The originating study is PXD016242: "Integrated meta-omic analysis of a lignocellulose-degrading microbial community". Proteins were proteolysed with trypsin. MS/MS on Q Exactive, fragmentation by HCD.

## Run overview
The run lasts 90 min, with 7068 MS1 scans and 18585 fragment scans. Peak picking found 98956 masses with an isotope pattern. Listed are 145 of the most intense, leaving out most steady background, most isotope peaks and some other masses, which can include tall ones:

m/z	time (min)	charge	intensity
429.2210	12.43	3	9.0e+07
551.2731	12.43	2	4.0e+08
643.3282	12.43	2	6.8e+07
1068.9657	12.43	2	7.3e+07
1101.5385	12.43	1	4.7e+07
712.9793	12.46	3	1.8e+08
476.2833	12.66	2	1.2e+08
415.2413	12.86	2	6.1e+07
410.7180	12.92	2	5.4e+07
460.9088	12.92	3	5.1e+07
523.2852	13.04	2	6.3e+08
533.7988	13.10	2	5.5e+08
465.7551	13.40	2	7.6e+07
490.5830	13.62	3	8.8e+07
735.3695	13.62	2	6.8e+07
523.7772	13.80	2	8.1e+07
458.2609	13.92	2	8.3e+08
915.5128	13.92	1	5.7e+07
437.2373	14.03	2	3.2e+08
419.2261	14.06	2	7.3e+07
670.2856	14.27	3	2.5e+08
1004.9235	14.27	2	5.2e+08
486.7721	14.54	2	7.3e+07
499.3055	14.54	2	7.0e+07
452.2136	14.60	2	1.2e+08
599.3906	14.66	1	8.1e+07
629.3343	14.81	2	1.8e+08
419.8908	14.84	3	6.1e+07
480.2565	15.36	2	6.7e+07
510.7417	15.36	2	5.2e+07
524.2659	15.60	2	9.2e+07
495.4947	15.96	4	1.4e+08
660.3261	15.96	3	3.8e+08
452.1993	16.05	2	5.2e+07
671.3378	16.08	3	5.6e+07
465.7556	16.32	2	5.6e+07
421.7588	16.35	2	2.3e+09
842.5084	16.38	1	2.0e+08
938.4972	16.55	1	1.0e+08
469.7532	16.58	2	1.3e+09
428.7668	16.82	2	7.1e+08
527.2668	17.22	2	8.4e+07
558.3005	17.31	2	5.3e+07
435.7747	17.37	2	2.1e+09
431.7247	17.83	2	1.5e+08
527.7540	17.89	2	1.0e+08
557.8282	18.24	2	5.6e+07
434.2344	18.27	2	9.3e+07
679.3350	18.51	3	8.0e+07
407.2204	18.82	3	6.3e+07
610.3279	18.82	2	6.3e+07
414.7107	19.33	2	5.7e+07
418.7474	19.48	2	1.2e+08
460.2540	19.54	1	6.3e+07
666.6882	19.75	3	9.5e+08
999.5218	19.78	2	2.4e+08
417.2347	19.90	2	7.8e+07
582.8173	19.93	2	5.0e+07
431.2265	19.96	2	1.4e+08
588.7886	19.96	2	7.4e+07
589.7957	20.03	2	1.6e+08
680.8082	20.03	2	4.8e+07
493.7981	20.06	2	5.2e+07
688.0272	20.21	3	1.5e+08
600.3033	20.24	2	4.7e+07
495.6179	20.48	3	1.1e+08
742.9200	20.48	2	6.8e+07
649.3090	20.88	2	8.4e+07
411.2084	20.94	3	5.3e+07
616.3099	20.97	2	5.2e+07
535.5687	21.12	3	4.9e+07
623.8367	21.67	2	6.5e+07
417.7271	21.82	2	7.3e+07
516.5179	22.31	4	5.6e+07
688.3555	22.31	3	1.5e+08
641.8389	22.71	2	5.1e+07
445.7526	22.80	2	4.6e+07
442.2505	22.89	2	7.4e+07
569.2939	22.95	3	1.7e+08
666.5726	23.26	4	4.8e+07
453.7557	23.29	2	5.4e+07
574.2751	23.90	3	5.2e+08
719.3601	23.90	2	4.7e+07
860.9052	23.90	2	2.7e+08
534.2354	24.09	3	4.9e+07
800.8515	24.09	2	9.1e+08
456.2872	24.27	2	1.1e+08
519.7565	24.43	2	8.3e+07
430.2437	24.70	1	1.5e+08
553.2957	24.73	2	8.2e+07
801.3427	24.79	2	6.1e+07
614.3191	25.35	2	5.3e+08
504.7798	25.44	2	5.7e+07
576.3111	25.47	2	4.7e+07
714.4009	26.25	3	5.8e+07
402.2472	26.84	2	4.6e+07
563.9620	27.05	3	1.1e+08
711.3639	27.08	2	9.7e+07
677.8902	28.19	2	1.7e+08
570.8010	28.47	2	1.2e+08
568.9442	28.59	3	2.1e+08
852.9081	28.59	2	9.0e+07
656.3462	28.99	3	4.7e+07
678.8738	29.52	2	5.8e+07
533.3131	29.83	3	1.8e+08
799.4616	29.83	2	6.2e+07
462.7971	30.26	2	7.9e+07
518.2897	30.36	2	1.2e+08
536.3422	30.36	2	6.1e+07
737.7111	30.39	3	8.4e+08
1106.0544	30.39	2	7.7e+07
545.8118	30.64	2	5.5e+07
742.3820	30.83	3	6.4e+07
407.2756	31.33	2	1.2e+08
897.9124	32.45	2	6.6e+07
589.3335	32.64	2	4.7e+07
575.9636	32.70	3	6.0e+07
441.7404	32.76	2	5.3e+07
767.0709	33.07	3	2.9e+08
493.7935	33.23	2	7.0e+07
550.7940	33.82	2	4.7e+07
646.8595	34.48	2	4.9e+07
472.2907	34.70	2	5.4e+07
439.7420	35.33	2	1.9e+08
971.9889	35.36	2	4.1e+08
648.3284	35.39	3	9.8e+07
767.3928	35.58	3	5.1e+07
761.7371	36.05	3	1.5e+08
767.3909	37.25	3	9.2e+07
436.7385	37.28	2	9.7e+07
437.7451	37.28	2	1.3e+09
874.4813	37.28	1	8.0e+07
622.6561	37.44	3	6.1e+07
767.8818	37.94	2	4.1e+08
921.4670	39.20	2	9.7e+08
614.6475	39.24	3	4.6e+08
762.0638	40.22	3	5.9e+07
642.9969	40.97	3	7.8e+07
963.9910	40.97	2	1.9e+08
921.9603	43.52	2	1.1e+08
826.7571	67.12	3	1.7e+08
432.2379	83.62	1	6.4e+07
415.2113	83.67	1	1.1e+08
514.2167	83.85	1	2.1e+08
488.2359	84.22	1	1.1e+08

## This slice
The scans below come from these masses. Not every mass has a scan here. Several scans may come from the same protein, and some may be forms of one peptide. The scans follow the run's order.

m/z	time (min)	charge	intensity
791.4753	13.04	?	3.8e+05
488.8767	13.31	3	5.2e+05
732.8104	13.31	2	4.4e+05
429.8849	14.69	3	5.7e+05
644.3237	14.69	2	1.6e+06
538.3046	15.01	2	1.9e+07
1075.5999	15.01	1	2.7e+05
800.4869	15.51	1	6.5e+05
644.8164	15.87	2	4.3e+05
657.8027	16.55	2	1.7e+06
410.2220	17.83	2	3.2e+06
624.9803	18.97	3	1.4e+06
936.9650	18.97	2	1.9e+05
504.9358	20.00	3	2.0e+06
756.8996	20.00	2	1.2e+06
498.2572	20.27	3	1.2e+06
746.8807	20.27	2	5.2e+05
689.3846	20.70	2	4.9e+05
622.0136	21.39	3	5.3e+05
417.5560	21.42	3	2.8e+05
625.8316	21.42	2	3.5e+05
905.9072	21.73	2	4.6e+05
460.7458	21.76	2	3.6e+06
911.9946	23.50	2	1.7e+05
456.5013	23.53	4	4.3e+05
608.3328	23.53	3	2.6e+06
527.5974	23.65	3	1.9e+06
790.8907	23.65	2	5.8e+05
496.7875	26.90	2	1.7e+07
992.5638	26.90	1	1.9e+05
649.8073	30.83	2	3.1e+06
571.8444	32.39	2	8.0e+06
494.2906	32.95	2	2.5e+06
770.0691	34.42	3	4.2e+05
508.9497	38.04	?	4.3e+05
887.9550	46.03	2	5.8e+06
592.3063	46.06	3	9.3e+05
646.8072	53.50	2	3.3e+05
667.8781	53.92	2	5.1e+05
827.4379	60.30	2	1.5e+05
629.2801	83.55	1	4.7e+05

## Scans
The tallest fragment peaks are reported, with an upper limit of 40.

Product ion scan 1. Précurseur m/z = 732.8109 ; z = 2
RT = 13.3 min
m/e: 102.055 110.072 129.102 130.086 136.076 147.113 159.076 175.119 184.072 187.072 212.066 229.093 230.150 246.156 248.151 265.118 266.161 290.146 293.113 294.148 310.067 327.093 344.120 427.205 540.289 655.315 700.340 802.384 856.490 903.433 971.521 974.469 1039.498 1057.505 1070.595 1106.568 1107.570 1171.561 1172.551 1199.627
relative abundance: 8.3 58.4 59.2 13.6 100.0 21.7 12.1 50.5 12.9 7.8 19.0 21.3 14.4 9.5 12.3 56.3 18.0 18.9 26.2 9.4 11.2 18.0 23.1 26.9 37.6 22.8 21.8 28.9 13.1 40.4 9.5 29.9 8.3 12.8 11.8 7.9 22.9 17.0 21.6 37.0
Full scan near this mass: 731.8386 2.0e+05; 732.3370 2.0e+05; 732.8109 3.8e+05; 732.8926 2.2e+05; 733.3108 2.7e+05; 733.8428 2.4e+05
Putative peptide: NNDM[Oxidation]ATFDIHDR
P(correct): 0.99
Identified fragments:
175.119	y1+
290.146	y2+
427.205	y3+
540.289	y4+
655.315	y5+
802.384	y6+
903.433	y7+
974.469	y8+
229.093	b2+
344.120	b3+
1057.505	y9-CH4SO+
212.066	b2-NH3+
327.093	b3-NH3+
110.072	imm(H)

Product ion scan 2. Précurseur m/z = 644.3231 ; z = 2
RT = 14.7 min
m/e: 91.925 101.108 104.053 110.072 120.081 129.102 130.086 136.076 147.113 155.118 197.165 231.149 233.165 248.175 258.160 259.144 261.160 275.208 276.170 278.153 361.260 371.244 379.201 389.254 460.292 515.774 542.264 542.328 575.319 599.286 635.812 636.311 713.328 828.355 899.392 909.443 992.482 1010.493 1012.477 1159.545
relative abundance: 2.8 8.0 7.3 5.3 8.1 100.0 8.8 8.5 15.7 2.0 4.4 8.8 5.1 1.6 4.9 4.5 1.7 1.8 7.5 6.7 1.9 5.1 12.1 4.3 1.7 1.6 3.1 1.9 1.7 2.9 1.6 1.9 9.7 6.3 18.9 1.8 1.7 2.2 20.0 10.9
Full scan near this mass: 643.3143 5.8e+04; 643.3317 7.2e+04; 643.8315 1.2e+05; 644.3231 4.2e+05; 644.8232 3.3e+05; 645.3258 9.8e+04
Putative peptide: KFIADNGYTMK
P(correct): 0.99
Identified fragments:
147.113	y1+
278.153	y2+
379.201	y3+
542.264	y4+
599.286	y5+
713.328	y6+
828.355	y7+
899.392	y8+
1012.477	y9+
1159.545	y10+
276.170	b2+
389.254	b3+
460.292	b4+
575.319	b5+
909.443	b8+
1010.493	b9+
129.102	y1-H2O+
130.086	y1-NH3+
258.160	b2-H2O+
259.144	b2-NH3+
371.244	b3-H2O+
992.482	b9-H2O+
101.108	a1+
248.175	a2+
361.260	a3+
635.812	parent-NH3++
233.165	internal FI-CO
261.160	internal FI
104.053	imm(M)
120.081	imm(F)
136.076	imm(Y)
636.311	parent-NH3++ iso1

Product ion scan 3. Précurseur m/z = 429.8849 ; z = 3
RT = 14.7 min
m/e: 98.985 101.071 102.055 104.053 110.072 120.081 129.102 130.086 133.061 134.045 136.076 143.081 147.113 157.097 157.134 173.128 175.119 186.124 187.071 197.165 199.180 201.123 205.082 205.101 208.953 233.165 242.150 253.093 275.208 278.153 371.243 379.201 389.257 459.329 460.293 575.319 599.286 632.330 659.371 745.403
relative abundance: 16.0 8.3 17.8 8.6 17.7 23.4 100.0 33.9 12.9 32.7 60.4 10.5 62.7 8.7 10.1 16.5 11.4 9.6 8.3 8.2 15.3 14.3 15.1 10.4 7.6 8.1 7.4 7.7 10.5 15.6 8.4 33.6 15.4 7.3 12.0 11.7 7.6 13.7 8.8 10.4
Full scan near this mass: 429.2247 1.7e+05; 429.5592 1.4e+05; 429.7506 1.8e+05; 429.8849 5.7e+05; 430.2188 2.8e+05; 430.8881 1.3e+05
Same neutral mass as scan 2, in a different charge state and at about the same time. The peaks in common include that scan's b3+, b4+, b5+, y1+, y2+, y3+ and y5+.
Putative peptide: KFIADNGYTMK
P(correct): 0.99
Identified fragments:
147.113	y1+
278.153	y2+
379.201	y3+
599.286	y5+
389.257	b3+
460.293	b4+
575.319	b5+
129.102	y1-H2O+
130.086	y1-NH3+
371.243	b3-H2O+
186.124	b3-H2O++
187.071	internal AD
104.053	imm(M)
120.081	imm(F)
136.076	imm(Y)

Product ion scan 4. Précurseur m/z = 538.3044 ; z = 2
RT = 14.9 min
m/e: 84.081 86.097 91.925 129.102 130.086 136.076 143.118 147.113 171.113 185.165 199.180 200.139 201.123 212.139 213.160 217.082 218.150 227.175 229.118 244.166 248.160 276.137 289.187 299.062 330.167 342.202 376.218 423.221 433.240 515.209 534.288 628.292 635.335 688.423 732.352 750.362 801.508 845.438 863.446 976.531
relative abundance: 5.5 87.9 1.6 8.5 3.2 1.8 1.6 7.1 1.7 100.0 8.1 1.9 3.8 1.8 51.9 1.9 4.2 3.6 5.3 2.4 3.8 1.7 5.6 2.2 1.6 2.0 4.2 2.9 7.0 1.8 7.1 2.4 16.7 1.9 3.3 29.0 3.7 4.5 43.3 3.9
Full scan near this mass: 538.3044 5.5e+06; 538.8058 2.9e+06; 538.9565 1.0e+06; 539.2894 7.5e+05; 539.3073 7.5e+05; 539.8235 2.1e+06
Putative peptide: VLLDTTGSAAK
P(correct): 0.99
Identified fragments:
147.113	y1+
218.150	y2+
289.187	y3+
376.218	y4+
433.240	y5+
534.288	y6+
635.335	y7+
750.362	y8+
863.446	y9+
976.531	y10+
213.160	b2+
129.102	y1-H2O+
130.086	y1-NH3+
200.139	y2-H2O+
201.123	y2-NH3+
732.352	y8-H2O+
845.438	y9-H2O+
423.221	y9-H2O++
185.165	a2+
199.180	internal LL-CO
217.082	internal DT
227.175	internal LL
229.118	internal LD
330.167	internal LDT
342.202	internal LLD
84.081	imm(K-NH3)
86.097	imm(L/I)

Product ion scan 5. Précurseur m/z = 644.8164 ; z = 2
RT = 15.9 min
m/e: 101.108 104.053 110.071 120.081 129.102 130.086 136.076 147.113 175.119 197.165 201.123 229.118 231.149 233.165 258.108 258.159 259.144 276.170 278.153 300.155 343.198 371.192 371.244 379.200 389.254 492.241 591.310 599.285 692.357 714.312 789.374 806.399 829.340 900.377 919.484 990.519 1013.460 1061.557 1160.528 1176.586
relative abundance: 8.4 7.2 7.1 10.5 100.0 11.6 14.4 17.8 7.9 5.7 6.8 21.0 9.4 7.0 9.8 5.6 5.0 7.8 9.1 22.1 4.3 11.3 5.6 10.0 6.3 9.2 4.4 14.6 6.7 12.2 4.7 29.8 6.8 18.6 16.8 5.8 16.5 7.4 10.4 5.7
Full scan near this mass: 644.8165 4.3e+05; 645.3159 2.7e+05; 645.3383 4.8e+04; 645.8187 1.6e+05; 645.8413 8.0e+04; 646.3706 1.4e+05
Against scan 3, this peptide measures about 0.99 Da heavier. Shared peaks include scan 3's b3+, y1+, y2+, y3+ and y5+.
Putative peptide: KFIADN[Deamidated]GYTMK
P(correct): 0.99
Identified fragments:
147.113	y1+
278.153	y2+
379.200	y3+
599.285	y5+
714.312	y6+
829.340	y7+
900.377	y8+
1013.460	y9+
1160.528	y10+
276.170	b2+
389.254	b3+
129.102	y1-H2O+
130.086	y1-NH3+
258.159	b2-H2O+
259.144	b2-NH3+
371.244	b3-H2O+
101.108	a1+
300.155	internal IAD
104.053	imm(M)
120.081	imm(F)
136.076	imm(Y)

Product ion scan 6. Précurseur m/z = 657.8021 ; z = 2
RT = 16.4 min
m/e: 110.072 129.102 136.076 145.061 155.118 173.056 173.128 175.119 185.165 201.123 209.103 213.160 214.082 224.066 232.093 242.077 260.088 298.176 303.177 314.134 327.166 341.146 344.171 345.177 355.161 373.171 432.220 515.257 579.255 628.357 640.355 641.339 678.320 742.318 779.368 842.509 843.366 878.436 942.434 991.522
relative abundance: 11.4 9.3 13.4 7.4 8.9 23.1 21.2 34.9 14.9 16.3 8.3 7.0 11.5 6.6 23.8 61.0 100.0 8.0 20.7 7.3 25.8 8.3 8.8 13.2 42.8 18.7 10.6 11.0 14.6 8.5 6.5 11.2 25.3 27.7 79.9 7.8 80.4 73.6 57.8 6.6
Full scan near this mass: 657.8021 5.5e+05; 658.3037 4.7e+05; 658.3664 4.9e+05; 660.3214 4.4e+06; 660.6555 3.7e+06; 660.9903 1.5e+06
Putative peptide: DGSIVTYM[Oxidation]EGAR
P(correct): 0.99
Identified fragments:
175.119	y1+
303.177	y3+
432.220	y4+
579.255	y5+
742.318	y6+
843.366	y7+
942.434	y8+
173.056	b2+
260.088	b3+
373.171	b4+
515.257	y5-CH4SO+
678.320	y6-CH4SO+
779.368	y7-CH4SO+
878.436	y8-CH4SO+
991.522	y9-CH4SO+
242.077	b3-H2O+
355.161	b4-H2O+
145.061	a2+
232.093	a3+
345.177	a4+
173.128	internal SI-CO
185.165	internal IV-CO
201.123	internal SI
213.160	internal IV
136.076	imm(Y)

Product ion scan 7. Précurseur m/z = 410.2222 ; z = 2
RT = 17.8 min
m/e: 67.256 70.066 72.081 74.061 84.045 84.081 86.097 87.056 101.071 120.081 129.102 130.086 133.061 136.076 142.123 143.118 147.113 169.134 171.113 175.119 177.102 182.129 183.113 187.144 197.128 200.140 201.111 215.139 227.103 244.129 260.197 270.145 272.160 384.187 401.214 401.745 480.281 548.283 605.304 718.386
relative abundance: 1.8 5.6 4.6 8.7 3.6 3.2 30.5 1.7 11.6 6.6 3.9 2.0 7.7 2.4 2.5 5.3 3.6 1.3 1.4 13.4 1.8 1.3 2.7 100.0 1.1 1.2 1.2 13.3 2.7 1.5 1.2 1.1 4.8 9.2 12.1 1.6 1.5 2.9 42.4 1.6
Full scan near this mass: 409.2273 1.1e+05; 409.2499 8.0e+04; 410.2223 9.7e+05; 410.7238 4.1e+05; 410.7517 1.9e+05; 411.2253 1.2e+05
Putative peptide: TLGFPER
P(correct): 0.99
Identified fragments:
175.119	y1+
401.214	y3+
548.283	y4+
605.304	y5+
718.386	y6+
215.139	b2+
272.160	b3+
384.187	y3-NH3+
197.128	b2-H2O+
74.061	a1+
187.144	a2+
143.118	internal LG-CO
171.113	internal LG
227.103	internal PE
70.066	imm(P)
84.045	imm(E-H2O)
86.097	imm(L/I)
120.081	imm(F)

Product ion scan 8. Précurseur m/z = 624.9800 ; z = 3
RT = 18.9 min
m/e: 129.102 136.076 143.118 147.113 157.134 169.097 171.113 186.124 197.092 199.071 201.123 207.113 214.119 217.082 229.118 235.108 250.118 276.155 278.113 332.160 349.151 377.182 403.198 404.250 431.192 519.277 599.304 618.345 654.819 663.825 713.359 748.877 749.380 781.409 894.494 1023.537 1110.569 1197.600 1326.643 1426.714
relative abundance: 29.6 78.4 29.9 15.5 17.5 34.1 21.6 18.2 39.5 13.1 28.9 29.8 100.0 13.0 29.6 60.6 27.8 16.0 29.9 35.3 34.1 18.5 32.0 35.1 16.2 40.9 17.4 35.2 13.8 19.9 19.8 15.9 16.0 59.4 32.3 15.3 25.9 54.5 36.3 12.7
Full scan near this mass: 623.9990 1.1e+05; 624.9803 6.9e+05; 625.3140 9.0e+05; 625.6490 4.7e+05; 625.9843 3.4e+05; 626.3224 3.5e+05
Putative peptide: VNYAVESSELYVDKEK
P(correct): 0.99
Identified fragments:
147.113	y1+
276.155	y2+
404.250	y3+
519.277	y4+
618.345	y5+
781.409	y6+
894.494	y7+
1023.537	y8+
1110.569	y9+
1197.600	y10+
599.304	y10++
1326.643	y11+
663.825	y11++
713.359	y12++
748.877	y13++
214.119	b2+
377.182	b3+
129.102	y1-H2O+
654.819	y11-H2O++
197.092	b2-NH3+
431.192	b4-NH3+
186.124	a2+
143.118	internal AV-CO
171.113	internal AV
199.071	internal ES-H2O
201.123	internal VE-CO
207.113	internal YA-CO
217.082	internal ES
229.118	internal VE
235.108	internal YA
250.118	internal NY-CO
278.113	internal NY
349.151	internal NYA
136.076	imm(Y)
749.380	y13++ iso1

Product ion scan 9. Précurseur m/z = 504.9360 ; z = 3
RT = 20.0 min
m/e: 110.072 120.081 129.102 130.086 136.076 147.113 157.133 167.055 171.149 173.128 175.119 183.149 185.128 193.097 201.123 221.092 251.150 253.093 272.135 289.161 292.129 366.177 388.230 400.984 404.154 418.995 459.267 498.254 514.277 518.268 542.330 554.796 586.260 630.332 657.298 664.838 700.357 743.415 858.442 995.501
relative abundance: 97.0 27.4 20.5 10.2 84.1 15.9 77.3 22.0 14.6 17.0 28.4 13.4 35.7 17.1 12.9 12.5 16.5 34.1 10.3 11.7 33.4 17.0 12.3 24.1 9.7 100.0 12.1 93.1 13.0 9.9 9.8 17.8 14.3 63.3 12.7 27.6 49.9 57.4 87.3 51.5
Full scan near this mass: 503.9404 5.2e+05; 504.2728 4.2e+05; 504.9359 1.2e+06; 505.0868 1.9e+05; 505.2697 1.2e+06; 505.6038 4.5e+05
Putative peptide: IAGYLHDIGNAVNR
P(correct): 0.99
Identified fragments:
175.119	y1+
289.161	y2+
388.230	y3+
459.267	y4+
630.332	y6+
743.415	y7+
858.442	y8+
995.501	y9+
498.254	y9++
554.796	y10++
664.838	y12++
700.357	y13++
185.128	b2+
272.135	y2-NH3+
157.133	a2+
193.097	internal GY-CO
221.092	internal GY
251.150	internal LH
253.093	internal HD
292.129	internal AGY
366.177	internal LHD
110.072	imm(H)
136.076	imm(Y)

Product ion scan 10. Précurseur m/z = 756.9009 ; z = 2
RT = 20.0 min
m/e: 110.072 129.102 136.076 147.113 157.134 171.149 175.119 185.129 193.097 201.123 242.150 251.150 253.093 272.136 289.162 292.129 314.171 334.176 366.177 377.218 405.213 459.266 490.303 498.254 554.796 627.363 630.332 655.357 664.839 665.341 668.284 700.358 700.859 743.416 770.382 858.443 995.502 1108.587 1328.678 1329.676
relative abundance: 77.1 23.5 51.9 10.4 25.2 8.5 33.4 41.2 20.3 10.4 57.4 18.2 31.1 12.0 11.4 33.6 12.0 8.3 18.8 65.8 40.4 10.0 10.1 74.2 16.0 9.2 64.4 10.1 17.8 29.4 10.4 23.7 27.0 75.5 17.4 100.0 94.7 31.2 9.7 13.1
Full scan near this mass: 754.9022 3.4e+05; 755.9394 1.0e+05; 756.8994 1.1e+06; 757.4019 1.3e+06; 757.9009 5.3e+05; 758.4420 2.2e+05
Same neutral mass as scan 9, at another charge and at about the same time. Shared peaks include that scan's y6+, y7+, y8+, y9+, y9++, y10++, y12++ and y13++.
Putative peptide: IAGYLHDIGNAVNR
P(correct): 0.99
Identified fragments:
175.119	y1+
289.162	y2+
459.266	y4+
630.332	y6+
743.416	y7+
858.443	y8+
995.502	y9+
498.254	y9++
1108.587	y10+
554.796	y10++
1328.678	y12+
664.839	y12++
700.358	y13++
185.129	b2+
242.150	b3+
405.213	b4+
655.357	b6+
770.382	b7+
272.136	y2-NH3+
157.134	a2+
377.218	a4+
627.363	a6+
251.150	internal LH
253.093	internal HD
292.129	internal AGY
334.176	internal GYL
366.177	internal LHD
110.072	imm(H)
136.076	imm(Y)
700.859	y13++ iso1
1329.676	y12+ iso1

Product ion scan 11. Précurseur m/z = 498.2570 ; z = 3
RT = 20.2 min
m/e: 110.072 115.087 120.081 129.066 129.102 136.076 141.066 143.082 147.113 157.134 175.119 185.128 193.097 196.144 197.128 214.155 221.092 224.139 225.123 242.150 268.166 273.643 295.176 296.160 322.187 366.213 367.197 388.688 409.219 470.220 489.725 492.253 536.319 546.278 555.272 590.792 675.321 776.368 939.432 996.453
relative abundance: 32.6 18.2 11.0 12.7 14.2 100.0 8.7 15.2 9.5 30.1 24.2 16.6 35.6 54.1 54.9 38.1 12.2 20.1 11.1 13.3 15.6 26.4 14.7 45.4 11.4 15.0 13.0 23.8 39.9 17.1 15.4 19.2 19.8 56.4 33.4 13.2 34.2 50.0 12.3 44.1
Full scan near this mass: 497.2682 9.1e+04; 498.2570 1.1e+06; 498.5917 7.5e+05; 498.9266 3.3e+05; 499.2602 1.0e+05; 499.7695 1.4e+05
Putative peptide: QLAALGYTEHSFR
P(correct): 0.99
Identified fragments:
175.119	y1+
322.187	y2+
409.219	y3+
546.278	y4+
273.643	y4++
675.321	y5+
776.368	y6+
388.688	y6++
939.432	y7+
470.220	y7++
996.453	y8+
555.272	y9++
590.792	y10++
242.150	b2+
489.725	y8-H2O++
224.139	b2-H2O+
225.123	b2-NH3+
295.176	b3-H2O+
296.160	b3-NH3+
366.213	b4-H2O+
367.197	b4-NH3+
536.319	b6-H2O+
214.155	a2+
492.253	parent-H2O+++
115.087	internal AA-CO
143.082	internal AA
157.134	internal LA-CO
185.128	internal LA
193.097	internal GY-CO
221.092	internal GY
110.072	imm(H)
120.081	imm(F)
136.076	imm(Y)

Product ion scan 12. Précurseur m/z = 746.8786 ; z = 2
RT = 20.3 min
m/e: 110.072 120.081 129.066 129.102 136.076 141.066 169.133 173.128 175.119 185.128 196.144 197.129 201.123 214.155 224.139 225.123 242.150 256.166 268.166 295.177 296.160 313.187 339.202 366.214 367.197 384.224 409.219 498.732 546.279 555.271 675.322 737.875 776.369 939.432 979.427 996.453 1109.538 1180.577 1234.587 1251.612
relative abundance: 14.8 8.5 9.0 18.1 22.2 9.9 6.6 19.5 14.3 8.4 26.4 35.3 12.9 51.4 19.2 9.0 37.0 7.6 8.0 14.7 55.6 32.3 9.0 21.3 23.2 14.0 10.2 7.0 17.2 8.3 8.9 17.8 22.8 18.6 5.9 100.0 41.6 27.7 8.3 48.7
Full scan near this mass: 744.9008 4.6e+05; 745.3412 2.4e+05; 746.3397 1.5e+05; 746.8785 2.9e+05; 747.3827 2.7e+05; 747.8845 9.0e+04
Same neutral mass as scan 11, at another charge and at about the same time. Recurring here: that scan's y1+, y3+, y4+, y5+, y6+, y7+, y8+ and y9++.
Putative peptide: QLAALGYTEHSFR
P(correct): 0.99
Identified fragments:
175.119	y1+
409.219	y3+
546.279	y4+
675.322	y5+
776.369	y6+
939.432	y7+
996.453	y8+
498.732	y8++
1109.538	y9+
555.271	y9++
1180.577	y10+
1251.612	y11+
242.150	b2+
313.187	b3+
384.224	b4+
979.427	y8-NH3+
1234.587	y11-NH3+
224.139	b2-H2O+
225.123	b2-NH3+
295.177	b3-H2O+
296.160	b3-NH3+
366.214	b4-H2O+
367.197	b4-NH3+
214.155	a2+
737.875	parent-H2O++
185.128	internal LA
256.166	internal LAA
110.072	imm(H)
120.081	imm(F)
136.076	imm(Y)

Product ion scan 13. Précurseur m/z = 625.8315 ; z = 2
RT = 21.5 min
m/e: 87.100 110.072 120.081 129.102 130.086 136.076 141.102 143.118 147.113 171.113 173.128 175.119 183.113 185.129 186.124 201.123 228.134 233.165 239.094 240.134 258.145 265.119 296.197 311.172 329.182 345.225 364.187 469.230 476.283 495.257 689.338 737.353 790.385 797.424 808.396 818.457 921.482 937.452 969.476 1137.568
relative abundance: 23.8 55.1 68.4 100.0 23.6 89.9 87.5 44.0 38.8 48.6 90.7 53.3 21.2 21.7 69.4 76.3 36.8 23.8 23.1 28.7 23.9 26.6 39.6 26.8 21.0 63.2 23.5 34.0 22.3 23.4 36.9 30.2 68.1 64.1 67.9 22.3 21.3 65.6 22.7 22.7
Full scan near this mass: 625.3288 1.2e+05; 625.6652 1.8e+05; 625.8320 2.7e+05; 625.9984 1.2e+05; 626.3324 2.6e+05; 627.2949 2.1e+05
Putative peptide: ISIFTGHFGSGK
P(correct): 0.99
Identified fragments:
147.113	y1+
495.257	y5+
689.338	y7+
790.385	y8+
937.452	y9+
469.230	y9++
1137.568	y11+
201.123	b2+
129.102	y1-H2O+
130.086	y1-NH3+
186.124	y2-H2O+
183.113	b2-H2O+
296.197	b3-H2O+
173.128	a2+
110.072	imm(H)
120.081	imm(F)

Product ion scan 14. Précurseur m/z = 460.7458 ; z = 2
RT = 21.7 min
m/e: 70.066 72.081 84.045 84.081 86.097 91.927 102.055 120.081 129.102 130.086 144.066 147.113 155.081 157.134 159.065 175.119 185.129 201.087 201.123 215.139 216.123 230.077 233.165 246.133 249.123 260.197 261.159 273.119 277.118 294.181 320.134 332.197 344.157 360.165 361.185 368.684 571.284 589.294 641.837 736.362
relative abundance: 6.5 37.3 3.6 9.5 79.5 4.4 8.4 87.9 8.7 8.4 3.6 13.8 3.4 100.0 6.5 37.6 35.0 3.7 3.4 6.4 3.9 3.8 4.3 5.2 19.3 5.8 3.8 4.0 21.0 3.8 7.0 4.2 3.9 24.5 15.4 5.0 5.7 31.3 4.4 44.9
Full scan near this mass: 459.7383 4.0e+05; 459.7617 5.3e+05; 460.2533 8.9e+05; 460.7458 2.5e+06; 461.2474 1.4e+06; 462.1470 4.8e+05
Putative peptide: ALFEVADR
P(correct): 0.55
Identified fragments:
175.119	y1+
361.185	y3+
589.294	y5+
736.362	y6+
368.684	y6++
185.129	b2+
332.197	b3+
273.119	y2-NH3+
344.157	y3-NH3+
571.284	y5-H2O+
157.134	a2+
233.165	internal LF-CO
249.123	internal FE-CO
261.159	internal LF
277.118	internal FE
72.081	imm(V)
84.045	imm(E-H2O)
86.097	imm(L/I)
102.055	imm(E)
120.081	imm(F)

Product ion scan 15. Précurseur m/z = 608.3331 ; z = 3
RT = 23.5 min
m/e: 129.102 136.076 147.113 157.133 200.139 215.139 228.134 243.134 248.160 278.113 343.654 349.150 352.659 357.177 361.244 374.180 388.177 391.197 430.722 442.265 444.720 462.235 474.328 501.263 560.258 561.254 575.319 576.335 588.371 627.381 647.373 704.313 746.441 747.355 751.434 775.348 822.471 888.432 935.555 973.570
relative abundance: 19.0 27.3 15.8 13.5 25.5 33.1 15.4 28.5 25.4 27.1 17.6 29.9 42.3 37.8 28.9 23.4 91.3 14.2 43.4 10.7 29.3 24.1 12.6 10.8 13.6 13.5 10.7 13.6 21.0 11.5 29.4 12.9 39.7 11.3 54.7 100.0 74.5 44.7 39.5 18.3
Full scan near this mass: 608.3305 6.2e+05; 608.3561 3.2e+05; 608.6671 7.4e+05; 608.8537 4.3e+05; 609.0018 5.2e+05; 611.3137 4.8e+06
Putative peptide: VDHAHSGAILAYNILTK
P(correct): 0.99
Identified fragments:
147.113	y1+
248.160	y2+
361.244	y3+
474.328	y4+
588.371	y5+
751.434	y6+
822.471	y7+
935.555	y8+
560.258	b5+
704.313	b7+
352.659	b7++
775.348	b8+
388.177	b8++
888.432	b9+
444.720	b9++
501.263	b10++
129.102	y1-H2O+
343.654	b7-H2O++
747.355	a8+
200.139	internal NI-CO
215.139	internal LT
228.134	internal NI
278.113	internal YN
349.150	internal AYN
391.197	internal YNI
442.265	internal NILT
462.235	internal LAYN
136.076	imm(Y)
Likely also present: IENIVASATLGK, charge 2, m/z 608.35; its peaks: b2+ 243.134, b3+ 357.177, y6+ 576.335, y7+ 647.373, y8+ 746.441, y10+ 973.570

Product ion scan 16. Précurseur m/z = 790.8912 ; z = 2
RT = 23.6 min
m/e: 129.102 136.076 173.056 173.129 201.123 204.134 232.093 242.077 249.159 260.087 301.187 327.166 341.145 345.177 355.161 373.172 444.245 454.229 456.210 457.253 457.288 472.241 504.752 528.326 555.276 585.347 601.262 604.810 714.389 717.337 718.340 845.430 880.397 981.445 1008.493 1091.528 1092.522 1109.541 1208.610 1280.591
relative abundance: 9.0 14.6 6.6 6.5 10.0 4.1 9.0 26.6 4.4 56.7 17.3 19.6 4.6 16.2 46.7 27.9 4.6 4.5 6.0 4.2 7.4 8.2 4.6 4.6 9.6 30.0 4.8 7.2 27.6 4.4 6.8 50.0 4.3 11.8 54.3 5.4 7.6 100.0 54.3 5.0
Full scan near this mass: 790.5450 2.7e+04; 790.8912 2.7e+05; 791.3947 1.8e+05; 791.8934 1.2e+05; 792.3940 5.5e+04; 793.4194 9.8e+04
Compared with scan 6, this peptide measures about 266.18 Da heavier. Recurring here: that scan's b2+, b3+ and b4+. Moved by the same mass: scan 6's y5+ to 845.430 (y8+ here), y6+ to 1008.493 (y9+ here), y7+ to 1109.541 (y10+ here), y8+ to 1208.610 (y11+ here).
Putative peptide: DGSIVTYMEGARPGK
P(correct): 0.99
Identified fragments:
204.134	y2+
301.187	y3+
457.288	y4+
528.326	y5+
585.347	y6+
714.389	y7+
845.430	y8+
1008.493	y9+
504.752	y9++
1109.541	y10+
555.276	y10++
1208.610	y11+
604.810	y11++
173.056	b2+
260.087	b3+
373.172	b4+
472.241	b5+
1280.591	b12+
129.102	y1-H2O+
1091.528	y10-H2O+
1092.522	y10-NH3+
242.077	b3-H2O+
355.161	b4-H2O+
454.229	b5-H2O+
718.340	b7-H2O+
232.093	a3+
345.177	a4+
444.245	a5+
173.129	internal SI-CO
201.123	internal SI
136.076	imm(Y)

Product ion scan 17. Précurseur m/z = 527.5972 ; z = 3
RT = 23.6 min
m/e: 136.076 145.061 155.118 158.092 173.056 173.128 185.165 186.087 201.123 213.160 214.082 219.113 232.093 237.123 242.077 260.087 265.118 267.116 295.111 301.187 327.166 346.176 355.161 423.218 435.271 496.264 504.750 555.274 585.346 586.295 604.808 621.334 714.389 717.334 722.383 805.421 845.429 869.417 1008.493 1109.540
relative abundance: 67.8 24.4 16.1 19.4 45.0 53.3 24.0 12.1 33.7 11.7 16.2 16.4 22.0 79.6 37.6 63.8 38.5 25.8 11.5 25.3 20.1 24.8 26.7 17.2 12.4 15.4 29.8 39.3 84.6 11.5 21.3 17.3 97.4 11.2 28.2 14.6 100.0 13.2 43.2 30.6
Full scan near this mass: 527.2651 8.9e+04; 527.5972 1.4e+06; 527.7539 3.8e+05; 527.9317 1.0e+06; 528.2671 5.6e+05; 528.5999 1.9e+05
The same neutral mass as scan 16, in a different charge state and at about the same time. The peaks in common include that scan's y6+, y7+, y8+, y9+, y9++, y10+, y10++ and y11++.
Putative peptide: DGSIVTYMEGARPGK
P(correct): 0.99
Identified fragments:
301.187	y3+
585.346	y6+
714.389	y7+
845.429	y8+
423.218	y8++
1008.493	y9+
504.750	y9++
1109.540	y10+
555.274	y10++
604.808	y11++
173.056	b2+
260.087	b3+
242.077	b3-H2O+
355.161	b4-H2O+
145.061	a2+
232.093	a3+
173.128	internal SI-CO
185.165	internal IV-CO
201.123	internal SI
213.160	internal IV
237.123	internal TY-CO
265.118	internal TY
267.116	internal YM-CO
295.111	internal YM
136.076	imm(Y)

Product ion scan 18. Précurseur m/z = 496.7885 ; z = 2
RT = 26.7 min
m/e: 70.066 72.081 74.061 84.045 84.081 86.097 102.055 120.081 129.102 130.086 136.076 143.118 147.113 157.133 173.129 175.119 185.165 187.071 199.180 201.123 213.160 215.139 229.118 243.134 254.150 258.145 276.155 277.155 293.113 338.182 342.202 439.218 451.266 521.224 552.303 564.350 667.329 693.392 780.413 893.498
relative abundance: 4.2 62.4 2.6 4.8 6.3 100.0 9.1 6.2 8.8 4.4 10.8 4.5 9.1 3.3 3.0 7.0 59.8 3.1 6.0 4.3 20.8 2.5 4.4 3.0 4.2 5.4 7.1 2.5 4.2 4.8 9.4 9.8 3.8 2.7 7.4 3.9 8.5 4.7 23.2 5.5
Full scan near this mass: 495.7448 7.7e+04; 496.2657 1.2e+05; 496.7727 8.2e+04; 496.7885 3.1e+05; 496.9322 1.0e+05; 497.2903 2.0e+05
Putative peptide: VLLDIYEK
P(correct): 0.99
Identified fragments:
147.113	y1+
276.155	y2+
439.218	y3+
552.303	y4+
667.329	y5+
780.413	y6+
893.498	y7+
213.160	b2+
129.102	y1-H2O+
130.086	y1-NH3+
258.145	y2-H2O+
185.165	a2+
201.123	internal LD-CO
229.118	internal LD
277.155	internal IY
293.113	internal YE
342.202	internal LLD
521.224	internal DIYE
72.081	imm(V)
84.045	imm(E-H2O)
84.081	imm(K-NH3)
86.097	imm(L/I)
102.055	imm(E)
136.076	imm(Y)

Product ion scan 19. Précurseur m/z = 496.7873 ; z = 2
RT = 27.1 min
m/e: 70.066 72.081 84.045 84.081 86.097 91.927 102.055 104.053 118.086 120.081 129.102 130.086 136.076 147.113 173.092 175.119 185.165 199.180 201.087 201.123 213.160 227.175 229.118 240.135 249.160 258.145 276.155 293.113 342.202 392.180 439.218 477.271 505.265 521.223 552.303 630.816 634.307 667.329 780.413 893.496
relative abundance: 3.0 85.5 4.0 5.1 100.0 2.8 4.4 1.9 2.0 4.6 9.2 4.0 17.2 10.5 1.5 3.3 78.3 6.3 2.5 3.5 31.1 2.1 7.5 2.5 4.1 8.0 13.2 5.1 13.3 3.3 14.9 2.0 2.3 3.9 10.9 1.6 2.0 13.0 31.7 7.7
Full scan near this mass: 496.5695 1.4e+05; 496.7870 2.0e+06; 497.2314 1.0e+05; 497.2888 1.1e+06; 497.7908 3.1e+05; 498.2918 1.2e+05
The same precursor as scan 18 and at about the same time. The peaks in common include scan 18's b2+, y1+, y2+, y3+, y4+, y5+, y6+ and y7+.
Putative peptide: VLLDIYEK
P(correct): 0.99
Identified fragments:
147.113	y1+
276.155	y2+
439.218	y3+
552.303	y4+
667.329	y5+
780.413	y6+
893.496	y7+
213.160	b2+
129.102	y1-H2O+
130.086	y1-NH3+
258.145	y2-H2O+
185.165	a2+
199.180	internal LL-CO
201.123	internal LD-CO
227.175	internal LL
229.118	internal LD
293.113	internal YE
342.202	internal LLD
392.180	internal DIY
505.265	internal LDIY
521.223	internal DIYE
72.081	imm(V)
84.045	imm(E-H2O)
84.081	imm(K-NH3)
86.097	imm(L/I)
102.055	imm(E)
136.076	imm(Y)

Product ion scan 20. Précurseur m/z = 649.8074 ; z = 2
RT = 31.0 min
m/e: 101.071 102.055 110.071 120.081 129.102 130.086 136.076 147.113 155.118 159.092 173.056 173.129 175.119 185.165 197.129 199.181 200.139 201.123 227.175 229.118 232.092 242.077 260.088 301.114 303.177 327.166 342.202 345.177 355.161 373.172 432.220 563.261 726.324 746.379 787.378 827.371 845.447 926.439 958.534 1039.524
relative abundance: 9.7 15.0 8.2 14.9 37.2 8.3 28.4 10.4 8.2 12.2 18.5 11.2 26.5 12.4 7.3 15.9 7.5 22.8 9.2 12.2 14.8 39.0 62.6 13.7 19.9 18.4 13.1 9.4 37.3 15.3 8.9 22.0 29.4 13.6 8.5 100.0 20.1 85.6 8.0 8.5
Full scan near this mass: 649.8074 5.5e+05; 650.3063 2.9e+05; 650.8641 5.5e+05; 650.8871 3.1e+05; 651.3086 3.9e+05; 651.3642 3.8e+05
Against scan 6, the neutral mass is about 15.99 Da lighter. Shared peaks include that scan's b2+, b3+, b4+, y1+, y3+ and y4+. Moved by the same mass: that scan's y5+ to 563.261, y6+ to 726.324, y7+ to 827.371, y8+ to 926.439.
Putative peptide: DGSIVTYMEGAR
P(correct): 0.99
Identified fragments:
175.119	y1+
303.177	y3+
432.220	y4+
563.261	y5+
726.324	y6+
827.371	y7+
926.439	y8+
1039.524	y9+
173.056	b2+
260.088	b3+
373.172	b4+
242.077	b3-H2O+
355.161	b4-H2O+
232.092	a3+
345.177	a4+
173.129	internal SI-CO
201.123	internal SI
102.055	imm(E)
136.076	imm(Y)

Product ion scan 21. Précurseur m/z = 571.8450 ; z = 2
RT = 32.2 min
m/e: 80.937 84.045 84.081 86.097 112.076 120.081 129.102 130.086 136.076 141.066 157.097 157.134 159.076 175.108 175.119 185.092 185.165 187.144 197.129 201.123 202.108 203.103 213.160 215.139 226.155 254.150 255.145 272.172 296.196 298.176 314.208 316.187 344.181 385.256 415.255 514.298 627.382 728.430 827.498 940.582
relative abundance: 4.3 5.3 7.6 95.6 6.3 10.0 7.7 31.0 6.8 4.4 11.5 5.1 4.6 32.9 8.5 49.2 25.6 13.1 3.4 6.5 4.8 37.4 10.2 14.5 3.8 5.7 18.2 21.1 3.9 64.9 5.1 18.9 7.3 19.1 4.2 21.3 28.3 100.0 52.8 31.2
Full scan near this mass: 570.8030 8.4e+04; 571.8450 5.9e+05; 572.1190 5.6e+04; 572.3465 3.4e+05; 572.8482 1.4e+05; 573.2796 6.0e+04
Putative peptide: TTLVTLEIPR
P(correct): 0.99
Identified fragments:
175.119	y1+
272.172	y2+
385.256	y3+
514.298	y4+
627.382	y5+
728.430	y6+
827.498	y7+
940.582	y8+
203.103	b2+
316.187	b3+
415.255	b4+
255.145	y2-NH3+
185.092	b2-H2O+
298.176	b3-H2O+
175.108	a2+
185.165	internal LV-CO
187.144	internal TL-CO
197.129	internal TL-H2O
201.123	internal VT
213.160	internal LV
215.139	internal TL
296.196	internal TLV-H2O
314.208	internal TLV
344.181	internal TLE
84.045	imm(E-H2O)
86.097	imm(L/I)

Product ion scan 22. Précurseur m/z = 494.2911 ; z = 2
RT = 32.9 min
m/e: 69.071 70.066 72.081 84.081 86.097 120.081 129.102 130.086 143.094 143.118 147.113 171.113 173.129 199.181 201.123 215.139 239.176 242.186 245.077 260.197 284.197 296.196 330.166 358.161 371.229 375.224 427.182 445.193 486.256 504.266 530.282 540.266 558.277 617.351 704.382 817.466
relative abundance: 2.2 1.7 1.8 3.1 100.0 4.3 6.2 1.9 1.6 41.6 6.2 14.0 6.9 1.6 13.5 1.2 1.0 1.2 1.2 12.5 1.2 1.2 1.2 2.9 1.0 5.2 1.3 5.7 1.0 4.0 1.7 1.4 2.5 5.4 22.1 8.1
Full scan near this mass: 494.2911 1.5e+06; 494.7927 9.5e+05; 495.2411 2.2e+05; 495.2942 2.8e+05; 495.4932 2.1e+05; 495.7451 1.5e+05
Putative peptide: GLISLEDLK
P(correct): 0.99
Identified fragments:
147.113	y1+
260.197	y2+
375.224	y3+
504.266	y4+
617.351	y5+
704.382	y6+
817.466	y7+
171.113	b2+
284.197	b3+
371.229	b4+
129.102	y1-H2O+
130.086	y1-NH3+
242.186	y2-H2O+
486.256	y4-H2O+
143.118	a2+
173.129	internal IS-CO
201.123	internal IS
245.077	internal ED
330.166	internal SLE
358.161	internal LED
445.193	internal SLED
84.081	imm(K-NH3)
86.097	imm(L/I)

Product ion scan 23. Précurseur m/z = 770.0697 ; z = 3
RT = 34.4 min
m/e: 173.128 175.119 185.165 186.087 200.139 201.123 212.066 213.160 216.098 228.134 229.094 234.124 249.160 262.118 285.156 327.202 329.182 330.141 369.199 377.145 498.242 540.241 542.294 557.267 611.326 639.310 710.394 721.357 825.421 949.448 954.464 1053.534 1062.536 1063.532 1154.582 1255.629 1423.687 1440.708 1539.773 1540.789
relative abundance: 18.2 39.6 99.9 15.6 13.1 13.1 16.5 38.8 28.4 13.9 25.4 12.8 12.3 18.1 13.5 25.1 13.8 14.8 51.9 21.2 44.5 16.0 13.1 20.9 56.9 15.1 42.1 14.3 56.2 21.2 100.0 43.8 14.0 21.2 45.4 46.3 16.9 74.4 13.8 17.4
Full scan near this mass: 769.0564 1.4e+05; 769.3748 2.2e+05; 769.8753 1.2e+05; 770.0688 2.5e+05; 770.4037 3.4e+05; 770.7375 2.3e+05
Putative peptide: LVNNTNLVGQTTVEDVLEGHR
P(correct): 0.99
Identified fragments:
175.119	y1+
369.199	y3+
498.242	y4+
611.326	y5+
710.394	y6+
825.421	y7+
954.464	y8+
1053.534	y9+
1154.582	y10+
1255.629	y11+
1440.708	y13+
1539.773	y14+
213.160	b2+
327.202	b3+
542.294	b5+
1423.687	y13-NH3+
639.310	b6-NH3+
185.165	a2+
173.128	internal TV-CO
186.087	internal GQ
200.139	internal NL-CO
201.123	internal TV
216.098	internal NT
228.134	internal NL
229.094	internal NN
285.156	internal VGQ
329.182	internal TNL
330.141	internal NNT
1540.789	y14+ iso1

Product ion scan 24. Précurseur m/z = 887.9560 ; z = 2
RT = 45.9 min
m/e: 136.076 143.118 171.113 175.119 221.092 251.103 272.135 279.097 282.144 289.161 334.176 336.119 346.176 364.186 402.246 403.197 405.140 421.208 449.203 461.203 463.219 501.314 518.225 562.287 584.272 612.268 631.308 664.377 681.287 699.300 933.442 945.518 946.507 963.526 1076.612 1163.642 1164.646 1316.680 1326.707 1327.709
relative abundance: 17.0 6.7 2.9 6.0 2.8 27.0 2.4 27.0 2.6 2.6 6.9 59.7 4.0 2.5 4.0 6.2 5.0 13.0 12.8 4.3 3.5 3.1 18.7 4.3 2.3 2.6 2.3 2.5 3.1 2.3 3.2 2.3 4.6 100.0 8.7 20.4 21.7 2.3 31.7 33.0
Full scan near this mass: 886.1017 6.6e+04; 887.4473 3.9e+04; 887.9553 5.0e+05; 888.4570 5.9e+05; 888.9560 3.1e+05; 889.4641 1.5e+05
Putative peptide: DYGIYSIPTTYVINR
P(correct): 0.99
Identified fragments:
175.119	y1+
289.161	y2+
402.246	y3+
501.314	y4+
664.377	y5+
963.526	y8+
1076.612	y9+
1163.642	y10+
1326.707	y11+
279.097	b2+
336.119	b3+
449.203	b4+
612.268	b5+
699.300	b6+
272.135	y2-NH3+
945.518	y8-H2O+
946.507	y8-NH3+
681.287	b6-H2O+
251.103	a2+
421.208	a4+
584.272	a5+
143.118	internal GI-CO
171.113	internal GI
221.092	internal YG
334.176	internal YGI
346.176	internal IYS-H2O
364.186	internal IYS
463.219	internal PTTY
562.287	internal PTTYV
136.076	imm(Y)
1164.646	y10+ iso1
1327.709	y11+ iso1

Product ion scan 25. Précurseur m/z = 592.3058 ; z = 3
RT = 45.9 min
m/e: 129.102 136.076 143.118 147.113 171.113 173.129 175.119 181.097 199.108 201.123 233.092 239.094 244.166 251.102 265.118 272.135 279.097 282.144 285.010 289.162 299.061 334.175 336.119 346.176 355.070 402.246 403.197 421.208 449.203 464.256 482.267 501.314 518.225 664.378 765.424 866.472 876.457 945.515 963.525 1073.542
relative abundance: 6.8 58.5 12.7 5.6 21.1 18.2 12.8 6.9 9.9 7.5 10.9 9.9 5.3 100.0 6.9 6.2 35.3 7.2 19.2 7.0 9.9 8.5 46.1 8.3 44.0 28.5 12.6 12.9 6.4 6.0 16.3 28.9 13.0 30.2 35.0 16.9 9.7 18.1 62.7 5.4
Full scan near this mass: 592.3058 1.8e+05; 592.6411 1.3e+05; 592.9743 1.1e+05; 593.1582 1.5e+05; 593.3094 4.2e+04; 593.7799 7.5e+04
The same neutral mass as scan 24, at another charge and at about the same time. Shared peaks include scan 24's b3+, b4+, y1+, y2+, y3+, y4+, y5+ and y8+.
Putative peptide: DYGIYSIPTTYVINR
P(correct): 0.99
Identified fragments:
175.119	y1+
289.162	y2+
402.246	y3+
501.314	y4+
664.378	y5+
765.424	y6+
866.472	y7+
963.525	y8+
482.267	y8++
279.097	b2+
336.119	b3+
449.203	b4+
272.135	y2-NH3+
945.515	y8-H2O+
251.102	a2+
421.208	a4+
143.118	internal GI-CO
171.113	internal GI
173.129	internal SI-CO
181.097	internal PT-H2O
199.108	internal PT
201.123	internal SI
265.118	internal TY
334.175	internal YGI
136.076	imm(Y)

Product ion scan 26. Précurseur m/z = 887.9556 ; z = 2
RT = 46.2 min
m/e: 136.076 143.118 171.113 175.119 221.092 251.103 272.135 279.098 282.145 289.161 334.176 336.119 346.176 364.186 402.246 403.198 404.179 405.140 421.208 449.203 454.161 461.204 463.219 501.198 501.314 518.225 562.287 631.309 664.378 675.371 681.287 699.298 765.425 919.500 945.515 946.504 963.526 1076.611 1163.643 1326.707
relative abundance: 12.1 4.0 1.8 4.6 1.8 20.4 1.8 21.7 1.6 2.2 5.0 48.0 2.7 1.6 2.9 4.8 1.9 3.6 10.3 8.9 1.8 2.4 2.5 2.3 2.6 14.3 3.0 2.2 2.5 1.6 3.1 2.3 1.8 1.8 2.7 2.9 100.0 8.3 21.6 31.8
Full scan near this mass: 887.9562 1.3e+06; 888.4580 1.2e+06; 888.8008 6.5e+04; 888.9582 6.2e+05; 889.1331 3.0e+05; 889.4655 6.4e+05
The same precursor as scan 24 and at about the same time. The peaks in common include that scan's y2+, y3+, y4+, y5+, y8+, y9+, y10+ and y11+.
Putative peptide: DYGIYSIPTTYVINR
P(correct): 0.99
Identified fragments:
175.119	y1+
289.161	y2+
402.246	y3+
501.314	y4+
664.378	y5+
765.425	y6+
963.526	y8+
1076.611	y9+
1163.643	y10+
1326.707	y11+
279.098	b2+
336.119	b3+
449.203	b4+
699.298	b6+
272.135	y2-NH3+
945.515	y8-H2O+
946.504	y8-NH3+
681.287	b6-H2O+
251.103	a2+
421.208	a4+
143.118	internal GI-CO
171.113	internal GI
221.092	internal YG
334.176	internal YGI
346.176	internal IYS-H2O
364.186	internal IYS
463.219	internal PTTY
562.287	internal PTTYV
675.371	internal PTTYVI
136.076	imm(Y)

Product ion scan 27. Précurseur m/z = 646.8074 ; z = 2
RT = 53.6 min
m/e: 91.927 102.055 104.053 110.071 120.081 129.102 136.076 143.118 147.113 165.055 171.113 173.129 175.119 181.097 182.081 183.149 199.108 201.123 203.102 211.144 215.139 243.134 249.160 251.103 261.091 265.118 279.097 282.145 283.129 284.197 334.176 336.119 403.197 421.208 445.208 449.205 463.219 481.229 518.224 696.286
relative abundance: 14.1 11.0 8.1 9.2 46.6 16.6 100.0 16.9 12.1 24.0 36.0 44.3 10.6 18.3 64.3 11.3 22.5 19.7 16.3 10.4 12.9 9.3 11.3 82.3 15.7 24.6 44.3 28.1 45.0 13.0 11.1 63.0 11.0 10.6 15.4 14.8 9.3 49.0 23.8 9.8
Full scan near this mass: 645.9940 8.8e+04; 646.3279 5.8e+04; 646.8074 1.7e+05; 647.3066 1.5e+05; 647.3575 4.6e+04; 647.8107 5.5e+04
Compared with scan 25, the neutral mass is about 482.30 Da lighter. Shared peaks include scan 25's b2+, b3+ and b4+. Shifted by that mass: that scan's y5+ to 182.081 (y1+ here), y6+ to 283.129 (y2+ here), y8+ to 481.229 (y4+ here).
Putative peptide: DYGIYSIPTTY
P(correct): 0.99
Identified fragments:
182.081	y1+
283.129	y2+
481.229	y4+
279.097	b2+
336.119	b3+
449.205	b4+
265.118	y2-H2O+
463.219	y4-H2O+
251.103	a2+
421.208	a4+
143.118	internal GI-CO
171.113	internal GI
173.129	internal SI-CO
181.097	internal PT-H2O
183.149	internal IP-CO
199.108	internal PT
201.123	internal SI
203.102	internal TT
211.144	internal IP
334.176	internal YGI
136.076	imm(Y)

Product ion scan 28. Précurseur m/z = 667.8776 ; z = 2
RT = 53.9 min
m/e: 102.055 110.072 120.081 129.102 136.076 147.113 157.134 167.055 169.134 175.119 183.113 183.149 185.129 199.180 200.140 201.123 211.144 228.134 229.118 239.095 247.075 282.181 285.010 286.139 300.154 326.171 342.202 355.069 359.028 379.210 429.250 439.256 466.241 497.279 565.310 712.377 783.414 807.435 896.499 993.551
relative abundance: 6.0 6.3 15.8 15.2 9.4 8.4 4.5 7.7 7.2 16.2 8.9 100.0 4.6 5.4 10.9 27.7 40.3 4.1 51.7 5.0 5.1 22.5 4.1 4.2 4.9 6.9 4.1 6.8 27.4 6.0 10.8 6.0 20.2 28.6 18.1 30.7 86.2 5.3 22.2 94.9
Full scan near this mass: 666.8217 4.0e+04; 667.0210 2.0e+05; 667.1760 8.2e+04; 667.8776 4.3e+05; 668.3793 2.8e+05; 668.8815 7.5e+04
Putative peptide: LDIPIAFVSGFR
P(correct): 0.99
Identified fragments:
175.119	y1+
379.210	y3+
466.241	y4+
565.310	y5+
712.377	y6+
783.414	y7+
896.499	y8+
993.551	y9+
497.279	y9++
229.118	b2+
342.202	b3+
439.256	b4+
201.123	a2+
157.134	internal IA-CO
183.149	internal IP-CO
185.129	internal IA
211.144	internal IP
282.181	internal PIA
326.171	internal DIP
429.250	internal PIAF
120.081	imm(F)

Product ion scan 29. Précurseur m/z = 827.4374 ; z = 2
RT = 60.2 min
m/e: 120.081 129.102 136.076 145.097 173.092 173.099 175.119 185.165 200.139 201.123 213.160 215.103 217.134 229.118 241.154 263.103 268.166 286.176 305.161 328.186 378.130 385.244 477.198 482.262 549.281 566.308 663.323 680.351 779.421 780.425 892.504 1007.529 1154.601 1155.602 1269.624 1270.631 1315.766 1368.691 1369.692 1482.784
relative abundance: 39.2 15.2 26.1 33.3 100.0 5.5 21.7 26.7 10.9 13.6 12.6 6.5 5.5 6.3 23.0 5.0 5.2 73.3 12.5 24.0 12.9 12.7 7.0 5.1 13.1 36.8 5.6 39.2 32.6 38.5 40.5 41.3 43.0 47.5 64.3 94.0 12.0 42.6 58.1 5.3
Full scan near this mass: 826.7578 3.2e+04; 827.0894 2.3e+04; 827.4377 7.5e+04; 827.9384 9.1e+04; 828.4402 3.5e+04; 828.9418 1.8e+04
Putative peptide: TAIVDFDIVNPFFR
P(correct): 0.99
Identified fragments:
175.119	y1+
566.308	y4+
680.351	y5+
779.421	y6+
892.504	y7+
1007.529	y8+
1154.601	y9+
1269.624	y10+
1368.691	y11+
173.092	b2+
286.176	b3+
385.244	b4+
305.161	y2-NH3+
549.281	y4-NH3+
663.323	y5-NH3+
268.166	b3-H2O+
482.262	b5-H2O+
145.097	a2+
185.165	internal IV-CO
201.123	internal DI-CO
213.160	internal IV
215.103	internal VD
229.118	internal DI
263.103	internal DF
328.186	internal IVD
378.130	internal DFD
477.198	internal VDFD
120.081	imm(F)
1155.602	y9+ iso1
1270.631	y10+ iso1
1369.692	y11+ iso1

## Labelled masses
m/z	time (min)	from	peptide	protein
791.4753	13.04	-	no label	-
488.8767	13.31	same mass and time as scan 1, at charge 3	NNDM[Oxidation]ATFDIHDR	Metal dependent phosphohydrolase (A3DDW0)
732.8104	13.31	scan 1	NNDM[Oxidation]ATFDIHDR	Metal dependent phosphohydrolase (A3DDW0)
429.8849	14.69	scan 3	KFIADNGYTMK	Alkyl hydroperoxide reductase/ Thiol specific antioxidant/ Mal allergen (A3DGT6)
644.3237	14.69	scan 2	KFIADNGYTMK	Alkyl hydroperoxide reductase/ Thiol specific antioxidant/ Mal allergen (A3DGT6)
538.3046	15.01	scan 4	VLLDTTGSAAK	Alkyl hydroperoxide reductase/ Thiol specific antioxidant/ Mal allergen (A3DGT6)
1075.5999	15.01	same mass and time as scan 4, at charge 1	VLLDTTGSAAK	Alkyl hydroperoxide reductase/ Thiol specific antioxidant/ Mal allergen (A3DGT6)
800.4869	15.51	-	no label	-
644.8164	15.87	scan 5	KFIADN[Deamidated]GYTMK	Alkyl hydroperoxide reductase/ Thiol specific antioxidant/ Mal allergen (A3DGT6)
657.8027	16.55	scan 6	DGSIVTYM[Oxidation]EGAR	Alkyl hydroperoxide reductase/ Thiol specific antioxidant/ Mal allergen (A3DGT6)
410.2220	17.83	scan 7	TLGFPER	Metal dependent phosphohydrolase (A3DDW0)
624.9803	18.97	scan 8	VNYAVESSELYVDKEK	Metal dependent phosphohydrolase (A3DDW0)
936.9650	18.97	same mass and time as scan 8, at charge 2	VNYAVESSELYVDKEK	Metal dependent phosphohydrolase (A3DDW0)
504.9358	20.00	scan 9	IAGYLHDIGNAVNR	Metal dependent phosphohydrolase (A3DDW0)
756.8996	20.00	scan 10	IAGYLHDIGNAVNR	Metal dependent phosphohydrolase (A3DDW0)
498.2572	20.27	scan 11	QLAALGYTEHSFR	Metal dependent phosphohydrolase (A3DDW0)
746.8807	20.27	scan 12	QLAALGYTEHSFR	Metal dependent phosphohydrolase (A3DDW0)
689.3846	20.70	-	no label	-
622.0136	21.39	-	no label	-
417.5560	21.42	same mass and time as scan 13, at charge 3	ISIFTGHFGSGK	CobQ/CobB/MinD/ParA nucleotide binding domain-containing protein (A3DDS4)
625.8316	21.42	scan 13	ISIFTGHFGSGK	CobQ/CobB/MinD/ParA nucleotide binding domain-containing protein (A3DDS4)
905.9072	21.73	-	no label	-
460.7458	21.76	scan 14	ALFEVADR (uncertain)	Metal dependent phosphohydrolase (A3DDW0), if the peptide is right
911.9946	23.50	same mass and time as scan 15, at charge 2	VDHAHSGAILAYNILTK	Metal dependent phosphohydrolase (A3DDW0)
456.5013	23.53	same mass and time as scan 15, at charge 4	VDHAHSGAILAYNILTK	Metal dependent phosphohydrolase (A3DDW0)
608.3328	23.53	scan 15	VDHAHSGAILAYNILTK	Metal dependent phosphohydrolase (A3DDW0)
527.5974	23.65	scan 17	DGSIVTYMEGARPGK	Alkyl hydroperoxide reductase/ Thiol specific antioxidant/ Mal allergen (A3DGT6)
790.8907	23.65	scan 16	DGSIVTYMEGARPGK	Alkyl hydroperoxide reductase/ Thiol specific antioxidant/ Mal allergen (A3DGT6)
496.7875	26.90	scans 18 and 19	VLLDIYEK	Alkyl hydroperoxide reductase/ Thiol specific antioxidant/ Mal allergen (A3DGT6)
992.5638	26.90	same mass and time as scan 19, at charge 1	VLLDIYEK	Alkyl hydroperoxide reductase/ Thiol specific antioxidant/ Mal allergen (A3DGT6)
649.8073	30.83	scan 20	DGSIVTYMEGAR	Alkyl hydroperoxide reductase/ Thiol specific antioxidant/ Mal allergen (A3DGT6)
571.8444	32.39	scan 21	TTLVTLEIPR	Dye-linked L-proline dehydrogenase gamma2 subunit (B5Y9R9)
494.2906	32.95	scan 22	GLISLEDLK	Metal dependent phosphohydrolase (A3DDW0)
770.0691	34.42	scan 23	LVNNTNLVGQTTVEDVLEGHR	CobQ/CobB/MinD/ParA nucleotide binding domain-containing protein (A3DDS4)
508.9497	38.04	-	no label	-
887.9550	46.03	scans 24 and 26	DYGIYSIPTTYVINR	Alkyl hydroperoxide reductase/ Thiol specific antioxidant/ Mal allergen (A3DGT6)
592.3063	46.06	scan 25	DYGIYSIPTTYVINR	Alkyl hydroperoxide reductase/ Thiol specific antioxidant/ Mal allergen (A3DGT6)
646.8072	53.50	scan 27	DYGIYSIPTTY	Alkyl hydroperoxide reductase/ Thiol specific antioxidant/ Mal allergen (A3DGT6)
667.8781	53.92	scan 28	LDIPIAFVSGFR	CobQ/CobB/MinD/ParA nucleotide binding domain-containing protein (A3DDS4)
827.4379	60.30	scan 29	TAIVDFDIVNPFFR	CobQ/CobB/MinD/ParA nucleotide binding domain-containing protein (A3DDS4)
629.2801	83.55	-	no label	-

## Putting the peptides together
- Scans 1, 7, 8, 9, 10, 11, 12, 15 and 22: 7 peptides of Metal dependent phosphohydrolase (Cthe_0905, A3DDW0, Acetivibrio thermocellus). These scans cover residues 2-10, 25-37, 52-58, 65-95 and 143-170 of its 221 residues. Scan 14 may belong here too.
- Scans 2, 3, 4, 5, 6, 16, 17, 18, 19, 20, 24, 25, 26 and 27: 7 peptides of Alkyl hydroperoxide reductase/ Thiol specific antioxidant/ Mal allergen (Cthe_1947, A3DGT6, Acetivibrio thermocellus). These scans cover residues 137-196 of its 198 residues.
- Scans 13, 23, 28 and 29: 4 peptides of CobQ/CobB/MinD/ParA nucleotide binding domain-containing protein (Cthe_0869, A3DDS4, Acetivibrio thermocellus). These scans cover residues 6-17, 35-48, 156-176 and 185-196 of its 222 residues.